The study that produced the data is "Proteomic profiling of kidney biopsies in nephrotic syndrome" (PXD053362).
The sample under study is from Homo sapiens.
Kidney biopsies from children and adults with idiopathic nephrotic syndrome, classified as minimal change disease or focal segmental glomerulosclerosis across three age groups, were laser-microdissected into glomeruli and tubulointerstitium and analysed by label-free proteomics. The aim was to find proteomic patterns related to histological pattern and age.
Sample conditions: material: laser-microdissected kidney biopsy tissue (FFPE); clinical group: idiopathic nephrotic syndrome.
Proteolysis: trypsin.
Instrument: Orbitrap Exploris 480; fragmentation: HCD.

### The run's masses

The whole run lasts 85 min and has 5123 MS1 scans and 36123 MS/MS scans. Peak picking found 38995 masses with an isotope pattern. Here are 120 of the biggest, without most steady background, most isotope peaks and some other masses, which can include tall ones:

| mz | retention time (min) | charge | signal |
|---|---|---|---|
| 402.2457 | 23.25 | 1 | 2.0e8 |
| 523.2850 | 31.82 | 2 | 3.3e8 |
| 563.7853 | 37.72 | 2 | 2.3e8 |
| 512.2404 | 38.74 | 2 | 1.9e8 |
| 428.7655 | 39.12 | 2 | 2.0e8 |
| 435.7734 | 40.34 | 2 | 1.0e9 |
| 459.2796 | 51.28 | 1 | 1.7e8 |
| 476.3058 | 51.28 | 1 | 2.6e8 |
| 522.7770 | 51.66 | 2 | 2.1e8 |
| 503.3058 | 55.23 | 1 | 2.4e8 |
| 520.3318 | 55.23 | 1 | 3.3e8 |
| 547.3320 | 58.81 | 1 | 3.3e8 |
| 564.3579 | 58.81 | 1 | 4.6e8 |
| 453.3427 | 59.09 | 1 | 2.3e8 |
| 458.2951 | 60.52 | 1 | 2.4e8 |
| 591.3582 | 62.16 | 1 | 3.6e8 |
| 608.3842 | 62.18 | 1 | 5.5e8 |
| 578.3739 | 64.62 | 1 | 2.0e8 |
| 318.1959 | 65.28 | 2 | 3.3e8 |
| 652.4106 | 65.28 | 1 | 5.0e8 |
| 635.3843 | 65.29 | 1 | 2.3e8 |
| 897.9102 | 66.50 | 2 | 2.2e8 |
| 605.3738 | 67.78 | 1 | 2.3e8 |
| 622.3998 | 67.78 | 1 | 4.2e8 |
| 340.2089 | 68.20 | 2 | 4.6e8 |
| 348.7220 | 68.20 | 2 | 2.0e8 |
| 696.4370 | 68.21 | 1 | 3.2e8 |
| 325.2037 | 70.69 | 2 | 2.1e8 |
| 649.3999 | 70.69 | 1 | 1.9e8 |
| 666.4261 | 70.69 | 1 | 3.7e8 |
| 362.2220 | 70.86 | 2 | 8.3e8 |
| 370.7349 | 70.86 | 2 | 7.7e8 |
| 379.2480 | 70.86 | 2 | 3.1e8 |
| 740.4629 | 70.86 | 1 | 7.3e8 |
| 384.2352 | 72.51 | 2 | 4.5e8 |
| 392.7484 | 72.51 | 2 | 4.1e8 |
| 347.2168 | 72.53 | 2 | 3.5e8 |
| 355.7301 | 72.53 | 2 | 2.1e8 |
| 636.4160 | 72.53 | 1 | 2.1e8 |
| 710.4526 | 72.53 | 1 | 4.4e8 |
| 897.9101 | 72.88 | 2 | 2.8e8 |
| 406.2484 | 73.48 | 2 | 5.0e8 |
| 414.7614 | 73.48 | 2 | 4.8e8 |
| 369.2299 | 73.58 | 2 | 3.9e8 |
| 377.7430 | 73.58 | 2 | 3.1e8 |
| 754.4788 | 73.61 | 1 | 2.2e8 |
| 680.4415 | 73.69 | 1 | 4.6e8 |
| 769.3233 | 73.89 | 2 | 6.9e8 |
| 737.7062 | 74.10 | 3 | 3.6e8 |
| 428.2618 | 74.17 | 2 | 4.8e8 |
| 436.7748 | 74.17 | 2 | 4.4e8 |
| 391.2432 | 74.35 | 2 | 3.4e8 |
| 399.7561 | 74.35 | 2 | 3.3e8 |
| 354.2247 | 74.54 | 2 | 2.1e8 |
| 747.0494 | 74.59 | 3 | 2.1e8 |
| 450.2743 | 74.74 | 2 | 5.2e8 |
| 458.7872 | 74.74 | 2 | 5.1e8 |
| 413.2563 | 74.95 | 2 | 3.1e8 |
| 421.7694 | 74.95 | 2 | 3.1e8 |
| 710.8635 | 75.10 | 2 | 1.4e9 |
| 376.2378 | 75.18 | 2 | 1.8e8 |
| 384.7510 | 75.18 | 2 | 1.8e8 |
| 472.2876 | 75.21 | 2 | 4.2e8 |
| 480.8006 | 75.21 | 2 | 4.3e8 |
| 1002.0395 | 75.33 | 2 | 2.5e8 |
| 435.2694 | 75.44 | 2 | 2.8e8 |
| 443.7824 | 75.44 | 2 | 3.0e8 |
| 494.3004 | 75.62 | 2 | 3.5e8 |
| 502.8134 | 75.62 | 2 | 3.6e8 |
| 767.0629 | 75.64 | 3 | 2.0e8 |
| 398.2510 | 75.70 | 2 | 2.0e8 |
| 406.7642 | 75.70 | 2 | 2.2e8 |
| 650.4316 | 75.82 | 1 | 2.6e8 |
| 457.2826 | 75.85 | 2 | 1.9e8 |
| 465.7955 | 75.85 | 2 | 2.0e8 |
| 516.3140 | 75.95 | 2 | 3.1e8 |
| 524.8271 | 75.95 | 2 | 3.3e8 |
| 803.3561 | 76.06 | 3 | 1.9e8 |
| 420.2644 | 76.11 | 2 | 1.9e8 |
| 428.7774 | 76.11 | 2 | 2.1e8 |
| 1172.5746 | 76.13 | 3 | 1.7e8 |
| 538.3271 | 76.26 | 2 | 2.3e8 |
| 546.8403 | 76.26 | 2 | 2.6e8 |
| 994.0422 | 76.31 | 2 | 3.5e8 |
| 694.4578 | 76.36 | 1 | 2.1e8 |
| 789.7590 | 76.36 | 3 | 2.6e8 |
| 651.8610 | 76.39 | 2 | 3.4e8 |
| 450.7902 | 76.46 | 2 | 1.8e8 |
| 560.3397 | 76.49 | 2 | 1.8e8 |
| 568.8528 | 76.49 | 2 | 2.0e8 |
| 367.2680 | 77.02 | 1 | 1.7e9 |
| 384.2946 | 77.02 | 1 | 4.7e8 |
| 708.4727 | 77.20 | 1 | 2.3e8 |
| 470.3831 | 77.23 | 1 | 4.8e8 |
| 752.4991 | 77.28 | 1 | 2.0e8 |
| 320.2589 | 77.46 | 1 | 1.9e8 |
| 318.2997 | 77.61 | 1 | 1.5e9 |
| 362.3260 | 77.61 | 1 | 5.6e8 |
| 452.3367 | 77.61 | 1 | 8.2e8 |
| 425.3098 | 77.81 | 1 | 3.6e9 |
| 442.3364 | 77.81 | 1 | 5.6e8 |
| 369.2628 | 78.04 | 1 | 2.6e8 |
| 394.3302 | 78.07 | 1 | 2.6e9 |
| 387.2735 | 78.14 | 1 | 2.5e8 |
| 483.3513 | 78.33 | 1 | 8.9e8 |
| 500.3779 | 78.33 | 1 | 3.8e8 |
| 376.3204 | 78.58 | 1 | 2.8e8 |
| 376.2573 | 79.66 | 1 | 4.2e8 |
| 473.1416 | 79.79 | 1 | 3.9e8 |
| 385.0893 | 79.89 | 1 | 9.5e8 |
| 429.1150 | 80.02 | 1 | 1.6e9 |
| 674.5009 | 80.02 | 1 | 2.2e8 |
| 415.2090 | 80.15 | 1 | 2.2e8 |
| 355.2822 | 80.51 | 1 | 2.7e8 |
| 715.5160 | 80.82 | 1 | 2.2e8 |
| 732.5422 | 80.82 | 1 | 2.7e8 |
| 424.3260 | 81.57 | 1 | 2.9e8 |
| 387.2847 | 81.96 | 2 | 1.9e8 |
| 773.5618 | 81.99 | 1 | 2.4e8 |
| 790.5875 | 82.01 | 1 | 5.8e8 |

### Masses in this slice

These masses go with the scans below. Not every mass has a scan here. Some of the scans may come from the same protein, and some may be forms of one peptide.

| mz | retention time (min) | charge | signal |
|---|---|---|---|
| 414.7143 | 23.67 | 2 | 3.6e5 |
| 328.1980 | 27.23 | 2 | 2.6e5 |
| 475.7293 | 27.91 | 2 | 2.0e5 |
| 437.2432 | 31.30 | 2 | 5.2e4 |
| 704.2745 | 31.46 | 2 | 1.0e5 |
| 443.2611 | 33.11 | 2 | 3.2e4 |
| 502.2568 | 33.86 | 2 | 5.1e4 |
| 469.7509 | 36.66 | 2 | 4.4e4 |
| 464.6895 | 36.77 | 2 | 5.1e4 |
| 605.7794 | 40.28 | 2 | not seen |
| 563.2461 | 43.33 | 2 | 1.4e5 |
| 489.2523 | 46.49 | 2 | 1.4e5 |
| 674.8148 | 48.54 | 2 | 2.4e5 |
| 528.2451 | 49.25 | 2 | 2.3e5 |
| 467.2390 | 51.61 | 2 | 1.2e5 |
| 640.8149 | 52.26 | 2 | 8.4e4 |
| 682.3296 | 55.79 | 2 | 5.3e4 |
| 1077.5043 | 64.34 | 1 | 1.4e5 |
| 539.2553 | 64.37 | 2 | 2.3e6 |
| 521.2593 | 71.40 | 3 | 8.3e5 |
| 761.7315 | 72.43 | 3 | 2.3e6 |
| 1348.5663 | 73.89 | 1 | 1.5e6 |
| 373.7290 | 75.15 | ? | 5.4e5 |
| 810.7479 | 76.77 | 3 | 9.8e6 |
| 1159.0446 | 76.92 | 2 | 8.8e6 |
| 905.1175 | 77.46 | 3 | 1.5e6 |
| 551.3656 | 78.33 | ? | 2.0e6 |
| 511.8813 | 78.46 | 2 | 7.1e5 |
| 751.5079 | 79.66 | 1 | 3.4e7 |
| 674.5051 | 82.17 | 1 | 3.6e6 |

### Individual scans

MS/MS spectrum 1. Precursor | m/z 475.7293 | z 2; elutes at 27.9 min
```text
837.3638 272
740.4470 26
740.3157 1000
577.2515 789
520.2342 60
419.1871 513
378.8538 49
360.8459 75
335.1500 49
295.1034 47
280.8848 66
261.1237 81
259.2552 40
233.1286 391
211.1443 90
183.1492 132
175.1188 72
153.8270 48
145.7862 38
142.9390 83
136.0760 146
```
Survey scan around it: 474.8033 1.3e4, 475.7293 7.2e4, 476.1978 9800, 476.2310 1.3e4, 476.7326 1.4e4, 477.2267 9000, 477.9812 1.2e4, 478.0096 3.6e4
Candidate: LPYGGQC[Carbamidomethyl]R (high)
From: Laminin subunit beta-2 (LAMB2, P55268)
Fragment assignments: 175.1188 y1; 335.1500 y2; 520.2342 y4; 577.2515 y5; 740.3157 y6; 837.3638 y7; 419.1871 y7 2+; 211.1443 b2; 183.1492 a2; 233.1286 int. PY-CO; 261.1237 int. PY; 136.0760 immonium Y

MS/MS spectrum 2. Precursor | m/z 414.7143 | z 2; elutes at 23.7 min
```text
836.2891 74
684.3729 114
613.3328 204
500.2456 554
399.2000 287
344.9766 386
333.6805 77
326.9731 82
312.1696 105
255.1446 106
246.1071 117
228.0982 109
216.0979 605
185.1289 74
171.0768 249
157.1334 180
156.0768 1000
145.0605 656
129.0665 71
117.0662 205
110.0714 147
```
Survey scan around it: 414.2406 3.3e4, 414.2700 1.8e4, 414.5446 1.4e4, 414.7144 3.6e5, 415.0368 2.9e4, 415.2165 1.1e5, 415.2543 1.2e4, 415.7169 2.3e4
Candidate: SGALHSEK (low)
From: Agrin (AGRN, O00468), if the peptide is right
Fragment assignments: 500.2456 y4; 613.3328 y5; 684.3729 y6; 145.0605 b2; 216.0979 b3; 333.6805 y6-H2O 2+; 117.0662 a2; 129.0665 int. GA; 157.1334 int. AL-CO; 185.1289 int. AL; 110.0714 immonium H

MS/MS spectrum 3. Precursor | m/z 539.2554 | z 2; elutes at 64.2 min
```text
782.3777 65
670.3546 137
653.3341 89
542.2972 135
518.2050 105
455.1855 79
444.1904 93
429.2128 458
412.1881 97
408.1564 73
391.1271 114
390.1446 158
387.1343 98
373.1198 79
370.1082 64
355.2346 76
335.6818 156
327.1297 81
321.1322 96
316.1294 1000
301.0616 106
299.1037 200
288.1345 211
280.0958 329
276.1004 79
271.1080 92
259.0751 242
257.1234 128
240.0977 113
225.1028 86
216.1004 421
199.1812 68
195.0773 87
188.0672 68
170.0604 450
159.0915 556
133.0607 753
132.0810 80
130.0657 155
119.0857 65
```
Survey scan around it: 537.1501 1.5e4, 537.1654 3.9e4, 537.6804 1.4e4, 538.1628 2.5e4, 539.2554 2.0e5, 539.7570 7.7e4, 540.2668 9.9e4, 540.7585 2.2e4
Candidate: WELLQQM[Oxidation]N (high)
From: Keratin, type II cytoskeletal 2 epidermal (KRT2, P35908) (or a close relative), a common contaminant
Fragment assignments: 133.0607 y1; 280.0958 y2; 408.1564 y3; 316.1294 b2; 429.2128 b3; 542.2972 b4; 670.3546 b5; 390.1446 y3-H2O; 391.1271 y3-NH3; 518.2050 y4-H2O; 653.3341 b5-NH3; 288.1345 a2; 257.1234 int. QQ; 276.1004 int. QM[Oxidation]; 355.2346 int. LLQ; 159.0915 immonium W

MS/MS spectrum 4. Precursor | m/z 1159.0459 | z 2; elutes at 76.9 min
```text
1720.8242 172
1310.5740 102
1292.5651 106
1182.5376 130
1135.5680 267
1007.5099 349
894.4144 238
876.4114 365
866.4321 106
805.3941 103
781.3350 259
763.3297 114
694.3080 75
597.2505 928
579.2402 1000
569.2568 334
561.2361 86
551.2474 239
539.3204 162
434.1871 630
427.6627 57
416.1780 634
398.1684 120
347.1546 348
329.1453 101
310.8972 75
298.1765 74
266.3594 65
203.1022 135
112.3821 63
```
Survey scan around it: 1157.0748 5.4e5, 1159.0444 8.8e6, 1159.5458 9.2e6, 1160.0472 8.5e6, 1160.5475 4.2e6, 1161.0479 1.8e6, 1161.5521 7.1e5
Candidate: no reliable match

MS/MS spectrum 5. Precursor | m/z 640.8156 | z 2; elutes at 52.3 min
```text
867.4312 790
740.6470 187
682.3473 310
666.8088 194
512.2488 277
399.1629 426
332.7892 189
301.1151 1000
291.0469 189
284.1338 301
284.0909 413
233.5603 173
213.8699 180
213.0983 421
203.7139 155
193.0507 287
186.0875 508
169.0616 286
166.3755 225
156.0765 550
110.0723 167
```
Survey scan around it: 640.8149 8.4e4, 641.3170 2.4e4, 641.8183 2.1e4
Candidate: GQDLGQAVLDAGH (high)
From: Laminin subunit alpha-5 (LAMA5, O15230)
Fragment assignments: 156.0765 y1; 213.0983 y2; 284.1338 y3; 399.1629 y4; 512.2488 y5; 682.3473 y7; 867.4312 y9; 186.0875 b2; 301.1151 b3; 169.0616 b2-NH3; 284.0909 b3-NH3; 110.0723 immonium H

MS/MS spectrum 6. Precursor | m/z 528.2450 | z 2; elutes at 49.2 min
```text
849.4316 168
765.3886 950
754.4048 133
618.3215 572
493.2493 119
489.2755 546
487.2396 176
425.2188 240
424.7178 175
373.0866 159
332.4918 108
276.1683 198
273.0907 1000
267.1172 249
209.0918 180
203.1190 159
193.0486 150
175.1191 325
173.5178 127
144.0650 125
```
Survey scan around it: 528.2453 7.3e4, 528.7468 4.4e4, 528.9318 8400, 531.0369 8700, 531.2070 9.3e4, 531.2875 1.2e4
Candidate: [Acetyl]-TM[Oxidation]FENVTR (high)
From: Gasdermin-A (GSDMA, Q96QA5)
Fragment assignments: 175.1191 y1; 276.1683 y2; 489.2755 y4; 618.3215 y5; 765.3886 y6; 144.0650 b1; 273.0907 b2-H2O

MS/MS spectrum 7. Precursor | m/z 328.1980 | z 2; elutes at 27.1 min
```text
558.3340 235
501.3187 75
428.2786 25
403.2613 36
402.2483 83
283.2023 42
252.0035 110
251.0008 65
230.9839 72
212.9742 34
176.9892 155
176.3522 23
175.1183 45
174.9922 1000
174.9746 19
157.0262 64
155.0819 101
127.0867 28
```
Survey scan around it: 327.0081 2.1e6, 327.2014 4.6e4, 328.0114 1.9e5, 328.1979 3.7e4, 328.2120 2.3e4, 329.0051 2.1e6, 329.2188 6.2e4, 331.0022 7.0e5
Candidate: PGVGGLR (fairly high)
Fragment assignments: 175.1183 y1; 402.2483 y4; 501.3187 y5; 558.3340 y6; 155.0819 b2; 127.0867 a2

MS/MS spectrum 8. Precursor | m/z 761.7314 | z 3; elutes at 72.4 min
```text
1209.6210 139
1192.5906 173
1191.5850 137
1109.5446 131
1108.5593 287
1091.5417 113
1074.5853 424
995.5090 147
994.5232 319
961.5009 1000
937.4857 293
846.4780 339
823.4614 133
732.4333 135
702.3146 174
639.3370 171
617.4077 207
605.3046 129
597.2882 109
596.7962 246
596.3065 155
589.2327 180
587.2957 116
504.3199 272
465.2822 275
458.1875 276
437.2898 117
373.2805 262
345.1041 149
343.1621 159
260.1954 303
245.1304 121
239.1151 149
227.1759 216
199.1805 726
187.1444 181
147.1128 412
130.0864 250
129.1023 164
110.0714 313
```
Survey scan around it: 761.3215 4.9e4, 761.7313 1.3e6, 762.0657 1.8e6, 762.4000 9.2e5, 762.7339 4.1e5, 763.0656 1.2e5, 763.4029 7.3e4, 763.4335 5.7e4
Candidate: IITHPNFNGNTLDNDIMLIK (high)
From: Trypsin (P00761, Sus scrofa), a common contaminant
Fragment assignments: 147.1128 y1; 260.1954 y2; 373.2805 y3; 187.1444 y3 2+; 504.3199 y4; 617.4077 y5; 732.4333 y6; 846.4780 y7; 961.5009 y8; 1074.5853 y9; 227.1759 b2; 465.2822 b4; 937.4857 b8; 994.5232 b9; 1108.5593 b10; 605.3046 b11 2+; 129.1023 y1-H2O; 130.0864 y1-NH3; 1091.5417 b10-NH3; 1191.5850 b11-H2O; 1192.5906 b11-NH3; 596.3065 b11-H2O 2+; 596.7962 b11-NH3 2+; 199.1805 a2; 437.2898 a4; 239.1151 int. TH; 245.1304 int. IM; 343.1621 int. LDN; 345.1041 int. DND; 458.1875 int. LDND; 110.0714 immonium H

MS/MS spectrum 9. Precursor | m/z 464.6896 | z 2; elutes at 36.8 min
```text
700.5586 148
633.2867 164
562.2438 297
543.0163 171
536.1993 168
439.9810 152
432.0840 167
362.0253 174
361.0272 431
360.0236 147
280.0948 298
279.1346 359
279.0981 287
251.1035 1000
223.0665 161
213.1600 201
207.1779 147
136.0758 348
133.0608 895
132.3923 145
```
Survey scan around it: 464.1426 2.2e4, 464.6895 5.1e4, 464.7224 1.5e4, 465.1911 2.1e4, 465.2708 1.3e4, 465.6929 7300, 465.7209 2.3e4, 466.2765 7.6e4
Candidate: DYQELM[Oxidation]N (high)
From: Keratin, type II cytoskeletal 1 (KRT1, P04264) (or a close relative), a common contaminant
Fragment assignments: 133.0608 y1; 280.0948 y2; 279.0981 b2; 536.1993 b4; 251.1035 a2; 136.0758 immonium Y

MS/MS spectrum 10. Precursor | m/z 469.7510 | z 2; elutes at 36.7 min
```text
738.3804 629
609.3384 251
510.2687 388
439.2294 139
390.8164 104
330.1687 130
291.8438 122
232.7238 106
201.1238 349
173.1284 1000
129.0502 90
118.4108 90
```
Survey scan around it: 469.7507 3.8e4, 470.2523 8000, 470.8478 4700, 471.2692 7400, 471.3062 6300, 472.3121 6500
Candidate: SLEVATYR (high)
From: Nestin (NES, P48681) (or a close relative)
Fragment assignments: 439.2294 y3; 510.2687 y4; 609.3384 y5; 738.3804 y6; 201.1238 b2; 330.1687 b3; 173.1284 a2

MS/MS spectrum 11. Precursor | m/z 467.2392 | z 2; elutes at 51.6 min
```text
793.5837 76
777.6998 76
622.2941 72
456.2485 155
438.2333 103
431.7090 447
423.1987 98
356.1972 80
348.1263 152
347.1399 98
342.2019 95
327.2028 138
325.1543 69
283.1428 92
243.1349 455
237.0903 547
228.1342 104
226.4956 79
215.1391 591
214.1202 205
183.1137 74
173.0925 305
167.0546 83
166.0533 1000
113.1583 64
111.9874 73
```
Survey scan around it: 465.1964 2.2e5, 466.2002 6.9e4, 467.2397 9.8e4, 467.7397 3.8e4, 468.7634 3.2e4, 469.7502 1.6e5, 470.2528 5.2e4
Candidate: LEVNLQAM[Oxidation] (high)
From: Myosin-9 (MYH9, P35579)
Fragment assignments: 166.0533 y1; 237.0903 y2; 243.1349 b2; 342.2019 b3; 456.2485 b4; 173.0925 y2-CH4SO; 347.1399 y3-H2O; 348.1263 y3-NH3; 438.2333 b4-H2O; 215.1391 a2; 214.1202 int. VN; 228.1342 int. NL; 327.2028 int. VNL; 167.0546 y1 13C

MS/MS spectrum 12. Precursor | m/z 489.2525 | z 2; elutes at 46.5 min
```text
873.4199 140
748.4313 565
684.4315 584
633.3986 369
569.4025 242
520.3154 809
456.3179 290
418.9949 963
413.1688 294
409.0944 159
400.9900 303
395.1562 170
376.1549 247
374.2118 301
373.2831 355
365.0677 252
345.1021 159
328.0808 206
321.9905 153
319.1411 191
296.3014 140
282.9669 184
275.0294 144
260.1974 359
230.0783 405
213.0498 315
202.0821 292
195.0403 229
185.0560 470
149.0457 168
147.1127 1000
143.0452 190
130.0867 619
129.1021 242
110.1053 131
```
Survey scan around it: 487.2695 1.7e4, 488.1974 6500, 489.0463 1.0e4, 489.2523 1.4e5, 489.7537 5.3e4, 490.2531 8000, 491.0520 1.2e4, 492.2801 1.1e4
Compared with scan 8, this peptide measures about 1305.68 Da lighter. Recurring here: scan 8's y1, y2 and y3.
Candidate: DNDIM[Oxidation]LIK (high)
From: Trypsin (P00761, Sus scrofa), a common contaminant
Fragment assignments: 147.1127 y1; 260.1974 y2; 373.2831 y3; 520.3154 y4; 633.3986 y5; 748.4313 y6; 230.0783 b2; 345.1021 b3; 129.1021 y1-H2O; 130.0867 y1-NH3; 456.3179 y4-CH4SO; 569.4025 y5-CH4SO; 684.4315 y6-CH4SO; 213.0498 b2-NH3; 328.0808 b3-NH3; 202.0821 a2; 374.2118 int. IM[Oxidation]L; 376.1549 int. DIM[Oxidation]

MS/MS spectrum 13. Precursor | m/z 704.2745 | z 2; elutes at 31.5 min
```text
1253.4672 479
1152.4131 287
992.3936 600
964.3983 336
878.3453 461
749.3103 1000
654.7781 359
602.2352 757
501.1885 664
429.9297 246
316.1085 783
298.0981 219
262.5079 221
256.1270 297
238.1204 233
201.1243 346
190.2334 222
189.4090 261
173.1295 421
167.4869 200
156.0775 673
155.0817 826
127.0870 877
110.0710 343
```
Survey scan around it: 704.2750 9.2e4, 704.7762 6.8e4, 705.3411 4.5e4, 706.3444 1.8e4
Candidate: GPTC[Carbamidomethyl]NEFTGQC[Carbamidomethyl]H (high)
From: Laminin subunit beta-2 (LAMB2, P55268)
Fragment assignments: 156.0775 y1; 316.1085 y2; 501.1885 y4; 602.2352 y5; 749.3103 y6; 878.3453 y7; 992.3936 y8; 1152.4131 y9; 1253.4672 y10; 155.0817 b2; 256.1270 b3; 964.3983 b9; 298.0981 y2-H2O; 238.1204 b3-H2O; 127.0870 a2; 110.0710 immonium H

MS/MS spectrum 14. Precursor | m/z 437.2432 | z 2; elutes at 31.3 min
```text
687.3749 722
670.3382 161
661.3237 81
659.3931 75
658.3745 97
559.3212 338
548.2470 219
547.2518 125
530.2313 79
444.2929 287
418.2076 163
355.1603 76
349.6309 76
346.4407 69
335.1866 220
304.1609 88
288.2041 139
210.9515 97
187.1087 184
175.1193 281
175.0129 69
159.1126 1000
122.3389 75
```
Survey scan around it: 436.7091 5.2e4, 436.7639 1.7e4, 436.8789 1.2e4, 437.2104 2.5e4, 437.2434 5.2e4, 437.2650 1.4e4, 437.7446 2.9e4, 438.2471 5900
Candidate: SVQDGVLR (high)
From: Basement membrane-specific heparan sulfate proteoglycan core protein (HSPG2, P98160)
Fragment assignments: 175.1193 y1; 288.2041 y2; 444.2929 y4; 559.3212 y5; 687.3749 y6; 187.1087 b2; 335.1866 y6-H2O 2+; 159.1126 a2

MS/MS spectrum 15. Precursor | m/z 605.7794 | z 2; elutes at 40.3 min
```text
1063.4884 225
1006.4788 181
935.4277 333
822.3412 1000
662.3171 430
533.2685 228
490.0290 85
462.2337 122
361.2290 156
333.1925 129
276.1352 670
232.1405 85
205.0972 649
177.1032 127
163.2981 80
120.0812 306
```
Candidate: FGALC[Carbamidomethyl]EAETGR (high)
From: Agrin (AGRN, O00468)
Fragment assignments: 232.1405 y2; 333.1925 y3; 462.2337 y4; 533.2685 y5; 662.3171 y6; 822.3412 y7; 935.4277 y8; 1006.4788 y9; 1063.4884 y10; 205.0972 b2; 276.1352 b3; 177.1032 a2; 120.0812 immonium F

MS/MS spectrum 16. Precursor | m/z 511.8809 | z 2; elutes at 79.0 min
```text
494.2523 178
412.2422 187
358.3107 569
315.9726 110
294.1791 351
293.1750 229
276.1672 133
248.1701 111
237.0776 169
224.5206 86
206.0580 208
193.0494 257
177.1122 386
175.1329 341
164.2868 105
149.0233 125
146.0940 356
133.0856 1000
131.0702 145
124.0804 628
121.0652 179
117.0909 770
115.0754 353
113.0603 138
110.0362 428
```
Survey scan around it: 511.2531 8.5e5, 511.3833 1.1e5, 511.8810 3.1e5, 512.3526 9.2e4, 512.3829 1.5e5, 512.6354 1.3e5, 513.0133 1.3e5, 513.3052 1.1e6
Candidate: not identified

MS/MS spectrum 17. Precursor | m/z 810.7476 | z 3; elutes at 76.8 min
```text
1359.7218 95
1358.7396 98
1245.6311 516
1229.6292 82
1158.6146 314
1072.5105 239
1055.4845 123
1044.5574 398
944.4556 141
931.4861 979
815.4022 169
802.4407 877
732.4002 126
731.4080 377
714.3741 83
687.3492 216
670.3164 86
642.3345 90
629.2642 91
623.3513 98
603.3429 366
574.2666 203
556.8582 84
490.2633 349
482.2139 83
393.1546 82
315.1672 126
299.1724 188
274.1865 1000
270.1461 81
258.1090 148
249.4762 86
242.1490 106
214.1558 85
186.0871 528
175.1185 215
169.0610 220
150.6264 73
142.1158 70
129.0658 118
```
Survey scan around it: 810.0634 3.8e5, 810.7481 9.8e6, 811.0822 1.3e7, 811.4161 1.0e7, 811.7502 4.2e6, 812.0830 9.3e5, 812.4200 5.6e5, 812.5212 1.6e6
Candidate: GQLQM[Oxidation]IQEQISNLEAQITDVR (high)
From: Keratin, type I cytoskeletal 9 (KRT9, P35527) (or a close relative), a common contaminant
Fragment assignments: 175.1185 y1; 274.1865 y2; 490.2633 y4; 603.3429 y5; 731.4080 y6; 802.4407 y7; 931.4861 y8; 1044.5574 y9; 1158.6146 y10; 1245.6311 y11; 1358.7396 y12; 186.0871 b2; 299.1724 b3; 574.2666 b5; 687.3492 b6; 815.4022 b7; 944.4556 b8; 1072.5105 b9; 714.3741 y6-NH3; 169.0610 b2-NH3; 623.3513 b6-CH4SO; 670.3164 b6-NH3; 1055.4845 b9-NH3; 214.1558 int. QL-CO; 242.1490 int. QL; 258.1090 int. QE; 315.1672 int. ISN

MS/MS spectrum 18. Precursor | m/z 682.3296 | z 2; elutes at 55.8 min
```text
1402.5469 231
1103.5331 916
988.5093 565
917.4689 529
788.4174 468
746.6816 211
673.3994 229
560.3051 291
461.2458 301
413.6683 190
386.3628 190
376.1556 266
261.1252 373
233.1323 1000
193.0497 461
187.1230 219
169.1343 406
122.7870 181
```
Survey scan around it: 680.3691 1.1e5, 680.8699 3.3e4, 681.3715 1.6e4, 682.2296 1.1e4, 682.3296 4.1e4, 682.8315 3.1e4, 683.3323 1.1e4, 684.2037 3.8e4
Candidate: M[Oxidation]LDAEDIVNTAR (high)
From: Alpha-actinin-4 (ACTN4, O43707)
Fragment assignments: 461.2458 y4; 560.3051 y5; 673.3994 y6; 788.4174 y7; 917.4689 y8; 988.5093 y9; 1103.5331 y10; 261.1252 b2; 376.1556 b3; 233.1323 a2

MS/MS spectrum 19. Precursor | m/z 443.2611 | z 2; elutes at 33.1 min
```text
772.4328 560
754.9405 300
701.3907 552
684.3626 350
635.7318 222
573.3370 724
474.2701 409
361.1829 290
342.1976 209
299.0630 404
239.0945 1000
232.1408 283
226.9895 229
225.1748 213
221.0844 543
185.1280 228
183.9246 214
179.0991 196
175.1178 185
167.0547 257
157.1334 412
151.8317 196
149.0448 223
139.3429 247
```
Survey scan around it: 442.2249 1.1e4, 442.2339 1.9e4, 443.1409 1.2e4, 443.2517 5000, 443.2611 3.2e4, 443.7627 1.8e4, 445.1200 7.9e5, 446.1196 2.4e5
Candidate: IAQVLEGR (high)
From: Nestin (NES, P48681)
Fragment assignments: 175.1178 y1; 232.1408 y2; 361.1829 y3; 474.2701 y4; 573.3370 y5; 701.3907 y6; 772.4328 y7; 185.1280 b2; 684.3626 y6-NH3; 342.1976 y6-H2O 2+; 157.1334 a2

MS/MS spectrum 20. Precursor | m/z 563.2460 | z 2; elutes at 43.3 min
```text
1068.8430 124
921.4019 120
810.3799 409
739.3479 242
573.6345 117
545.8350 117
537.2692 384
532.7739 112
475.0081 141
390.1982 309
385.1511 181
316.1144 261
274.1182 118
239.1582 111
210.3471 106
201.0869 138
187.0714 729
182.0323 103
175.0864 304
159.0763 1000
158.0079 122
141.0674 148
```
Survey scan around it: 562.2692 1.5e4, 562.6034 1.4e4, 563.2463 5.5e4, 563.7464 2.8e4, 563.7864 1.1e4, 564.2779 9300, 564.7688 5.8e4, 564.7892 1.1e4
Candidate: unknown

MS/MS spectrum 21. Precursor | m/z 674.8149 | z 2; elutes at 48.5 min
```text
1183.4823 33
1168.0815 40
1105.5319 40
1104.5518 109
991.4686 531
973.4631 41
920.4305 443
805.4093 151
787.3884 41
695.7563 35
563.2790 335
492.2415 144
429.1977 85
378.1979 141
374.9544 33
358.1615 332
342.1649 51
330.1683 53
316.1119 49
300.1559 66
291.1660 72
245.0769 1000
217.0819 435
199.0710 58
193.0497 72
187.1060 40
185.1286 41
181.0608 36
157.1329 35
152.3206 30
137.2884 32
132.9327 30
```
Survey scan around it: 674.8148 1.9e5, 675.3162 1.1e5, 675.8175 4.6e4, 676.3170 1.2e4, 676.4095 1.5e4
Candidate: DELADEIANSSGK (high)
From: Myosin-9 (MYH9, P35579)
Fragment assignments: 291.1660 y3; 378.1979 y4; 492.2415 y5; 563.2790 y6; 805.4093 y8; 920.4305 y9; 991.4686 y10; 1104.5518 y11; 245.0769 b2; 358.1615 b3; 429.1977 b4; 187.1060 y2-NH3; 787.3884 y8-H2O; 973.4631 y10-H2O; 217.0819 a2; 330.1683 a3; 157.1329 int. LA-CO; 185.1286 int. LA; 300.1559 int. LAD; 316.1119 int. ADE

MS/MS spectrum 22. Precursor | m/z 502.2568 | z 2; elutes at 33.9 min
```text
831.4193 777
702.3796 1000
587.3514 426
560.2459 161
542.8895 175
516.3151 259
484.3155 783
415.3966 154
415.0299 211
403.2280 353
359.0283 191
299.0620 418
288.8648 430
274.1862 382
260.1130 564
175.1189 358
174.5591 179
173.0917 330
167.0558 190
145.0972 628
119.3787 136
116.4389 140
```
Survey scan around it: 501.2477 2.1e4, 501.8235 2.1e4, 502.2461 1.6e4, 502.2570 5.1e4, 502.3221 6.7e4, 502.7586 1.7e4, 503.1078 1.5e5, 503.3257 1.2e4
Candidate: ATEDALEVR (high)
From: Unconventional myosin-Ic (MYO1C, O00159)
Fragment assignments: 175.1189 y1; 274.1862 y2; 403.2280 y3; 516.3151 y4; 587.3514 y5; 702.3796 y6; 831.4193 y7; 173.0917 b2; 145.0972 a2

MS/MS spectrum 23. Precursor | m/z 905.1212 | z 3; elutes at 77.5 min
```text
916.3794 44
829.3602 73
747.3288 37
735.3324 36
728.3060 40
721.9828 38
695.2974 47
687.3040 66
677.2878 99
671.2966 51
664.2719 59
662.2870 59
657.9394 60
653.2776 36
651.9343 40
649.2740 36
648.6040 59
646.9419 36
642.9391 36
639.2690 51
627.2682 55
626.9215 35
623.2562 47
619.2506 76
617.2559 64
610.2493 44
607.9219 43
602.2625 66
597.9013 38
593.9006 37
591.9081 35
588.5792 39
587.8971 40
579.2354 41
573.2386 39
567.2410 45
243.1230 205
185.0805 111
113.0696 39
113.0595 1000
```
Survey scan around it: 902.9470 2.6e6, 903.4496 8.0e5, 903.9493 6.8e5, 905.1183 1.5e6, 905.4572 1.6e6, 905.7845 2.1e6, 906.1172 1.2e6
Candidate: no confident match

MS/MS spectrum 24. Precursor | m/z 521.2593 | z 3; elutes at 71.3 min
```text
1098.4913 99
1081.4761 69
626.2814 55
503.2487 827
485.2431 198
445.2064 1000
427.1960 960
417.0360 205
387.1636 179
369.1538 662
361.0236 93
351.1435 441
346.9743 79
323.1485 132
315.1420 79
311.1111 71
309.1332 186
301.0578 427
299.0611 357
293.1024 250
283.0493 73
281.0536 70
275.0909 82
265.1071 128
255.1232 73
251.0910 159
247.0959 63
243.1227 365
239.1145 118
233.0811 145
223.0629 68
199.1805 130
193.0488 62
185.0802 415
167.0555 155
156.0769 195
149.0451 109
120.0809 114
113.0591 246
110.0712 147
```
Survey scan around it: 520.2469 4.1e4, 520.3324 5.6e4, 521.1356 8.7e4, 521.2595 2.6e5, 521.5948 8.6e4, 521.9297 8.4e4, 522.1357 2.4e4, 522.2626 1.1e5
Candidate: unidentified

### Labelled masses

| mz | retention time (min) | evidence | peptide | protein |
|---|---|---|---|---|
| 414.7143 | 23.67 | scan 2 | SGALHSEK (uncertain) | AGRN, if the peptide is right |
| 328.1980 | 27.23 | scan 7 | PGVGGLR | - |
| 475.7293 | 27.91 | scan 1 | LPYGGQC[Carbamidomethyl]R | LAMB2 |
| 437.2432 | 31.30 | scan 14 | SVQDGVLR | HSPG2 |
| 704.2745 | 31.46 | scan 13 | GPTC[Carbamidomethyl]NEFTGQC[Carbamidomethyl]H | LAMB2 |
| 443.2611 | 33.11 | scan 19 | IAQVLEGR | NES |
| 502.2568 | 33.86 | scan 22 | ATEDALEVR | MYO1C |
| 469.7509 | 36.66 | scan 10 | SLEVATYR | NES (or a close relative) |
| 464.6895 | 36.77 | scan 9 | DYQELM[Oxidation]N | KRT1 (or a close relative), a contaminant |
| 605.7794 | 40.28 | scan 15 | FGALC[Carbamidomethyl]EAETGR | AGRN |
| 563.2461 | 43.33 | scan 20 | unlabelled | - |
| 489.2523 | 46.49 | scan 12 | DNDIM[Oxidation]LIK | Trypsin (P00761) of Sus scrofa, a contaminant |
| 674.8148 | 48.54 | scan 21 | DELADEIANSSGK | MYH9 |
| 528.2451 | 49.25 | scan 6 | [Acetyl]-TM[Oxidation]FENVTR | GSDMA |
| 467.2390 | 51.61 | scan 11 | LEVNLQAM[Oxidation] | MYH9 |
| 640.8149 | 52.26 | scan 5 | GQDLGQAVLDAGH | LAMA5 |
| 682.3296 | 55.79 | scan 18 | M[Oxidation]LDAEDIVNTAR | ACTN4 |
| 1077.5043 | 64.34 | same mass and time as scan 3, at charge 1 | WELLQQM[Oxidation]N | KRT2 (or a close relative), a contaminant |
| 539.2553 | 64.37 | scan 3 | WELLQQM[Oxidation]N | KRT2 (or a close relative), a contaminant |
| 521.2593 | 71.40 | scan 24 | unlabelled | - |
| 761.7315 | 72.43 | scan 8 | IITHPNFNGNTLDNDIMLIK | Trypsin (P00761) of Sus scrofa, a contaminant |
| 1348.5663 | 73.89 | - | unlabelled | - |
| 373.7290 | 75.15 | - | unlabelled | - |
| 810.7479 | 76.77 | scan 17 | GQLQM[Oxidation]IQEQISNLEAQITDVR | KRT9 (or a close relative), a contaminant |
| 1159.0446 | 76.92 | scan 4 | unlabelled | - |
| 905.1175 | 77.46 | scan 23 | unlabelled | - |
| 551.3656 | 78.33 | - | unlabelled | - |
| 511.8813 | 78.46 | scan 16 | unlabelled | - |
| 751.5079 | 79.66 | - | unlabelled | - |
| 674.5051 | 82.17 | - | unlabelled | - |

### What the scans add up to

- Scans 1 and 13: 2 peptides of Laminin subunit beta-2 (LAMB2, P55268). These scans cover residues 918-925 and 1104-1115 of its 1798 residues.
- Scans 8 and 12: 2 peptides of Trypsin (P00761, Sus scrofa), a common contaminant. These scans cover residues 78-97 of its 231 residues.
- Scans 10 and 19: 2 peptides of Nestin (NES, P48681). These scans cover residues 278-285 and 296-303 of its 1621 residues. 1 of the peptides could also come from a close relative.
- Scans 11 and 21: 2 peptides of Myosin-9 (MYH9, P35579). These scans cover residues 1558-1565 and 1704-1716 of its 1960 residues.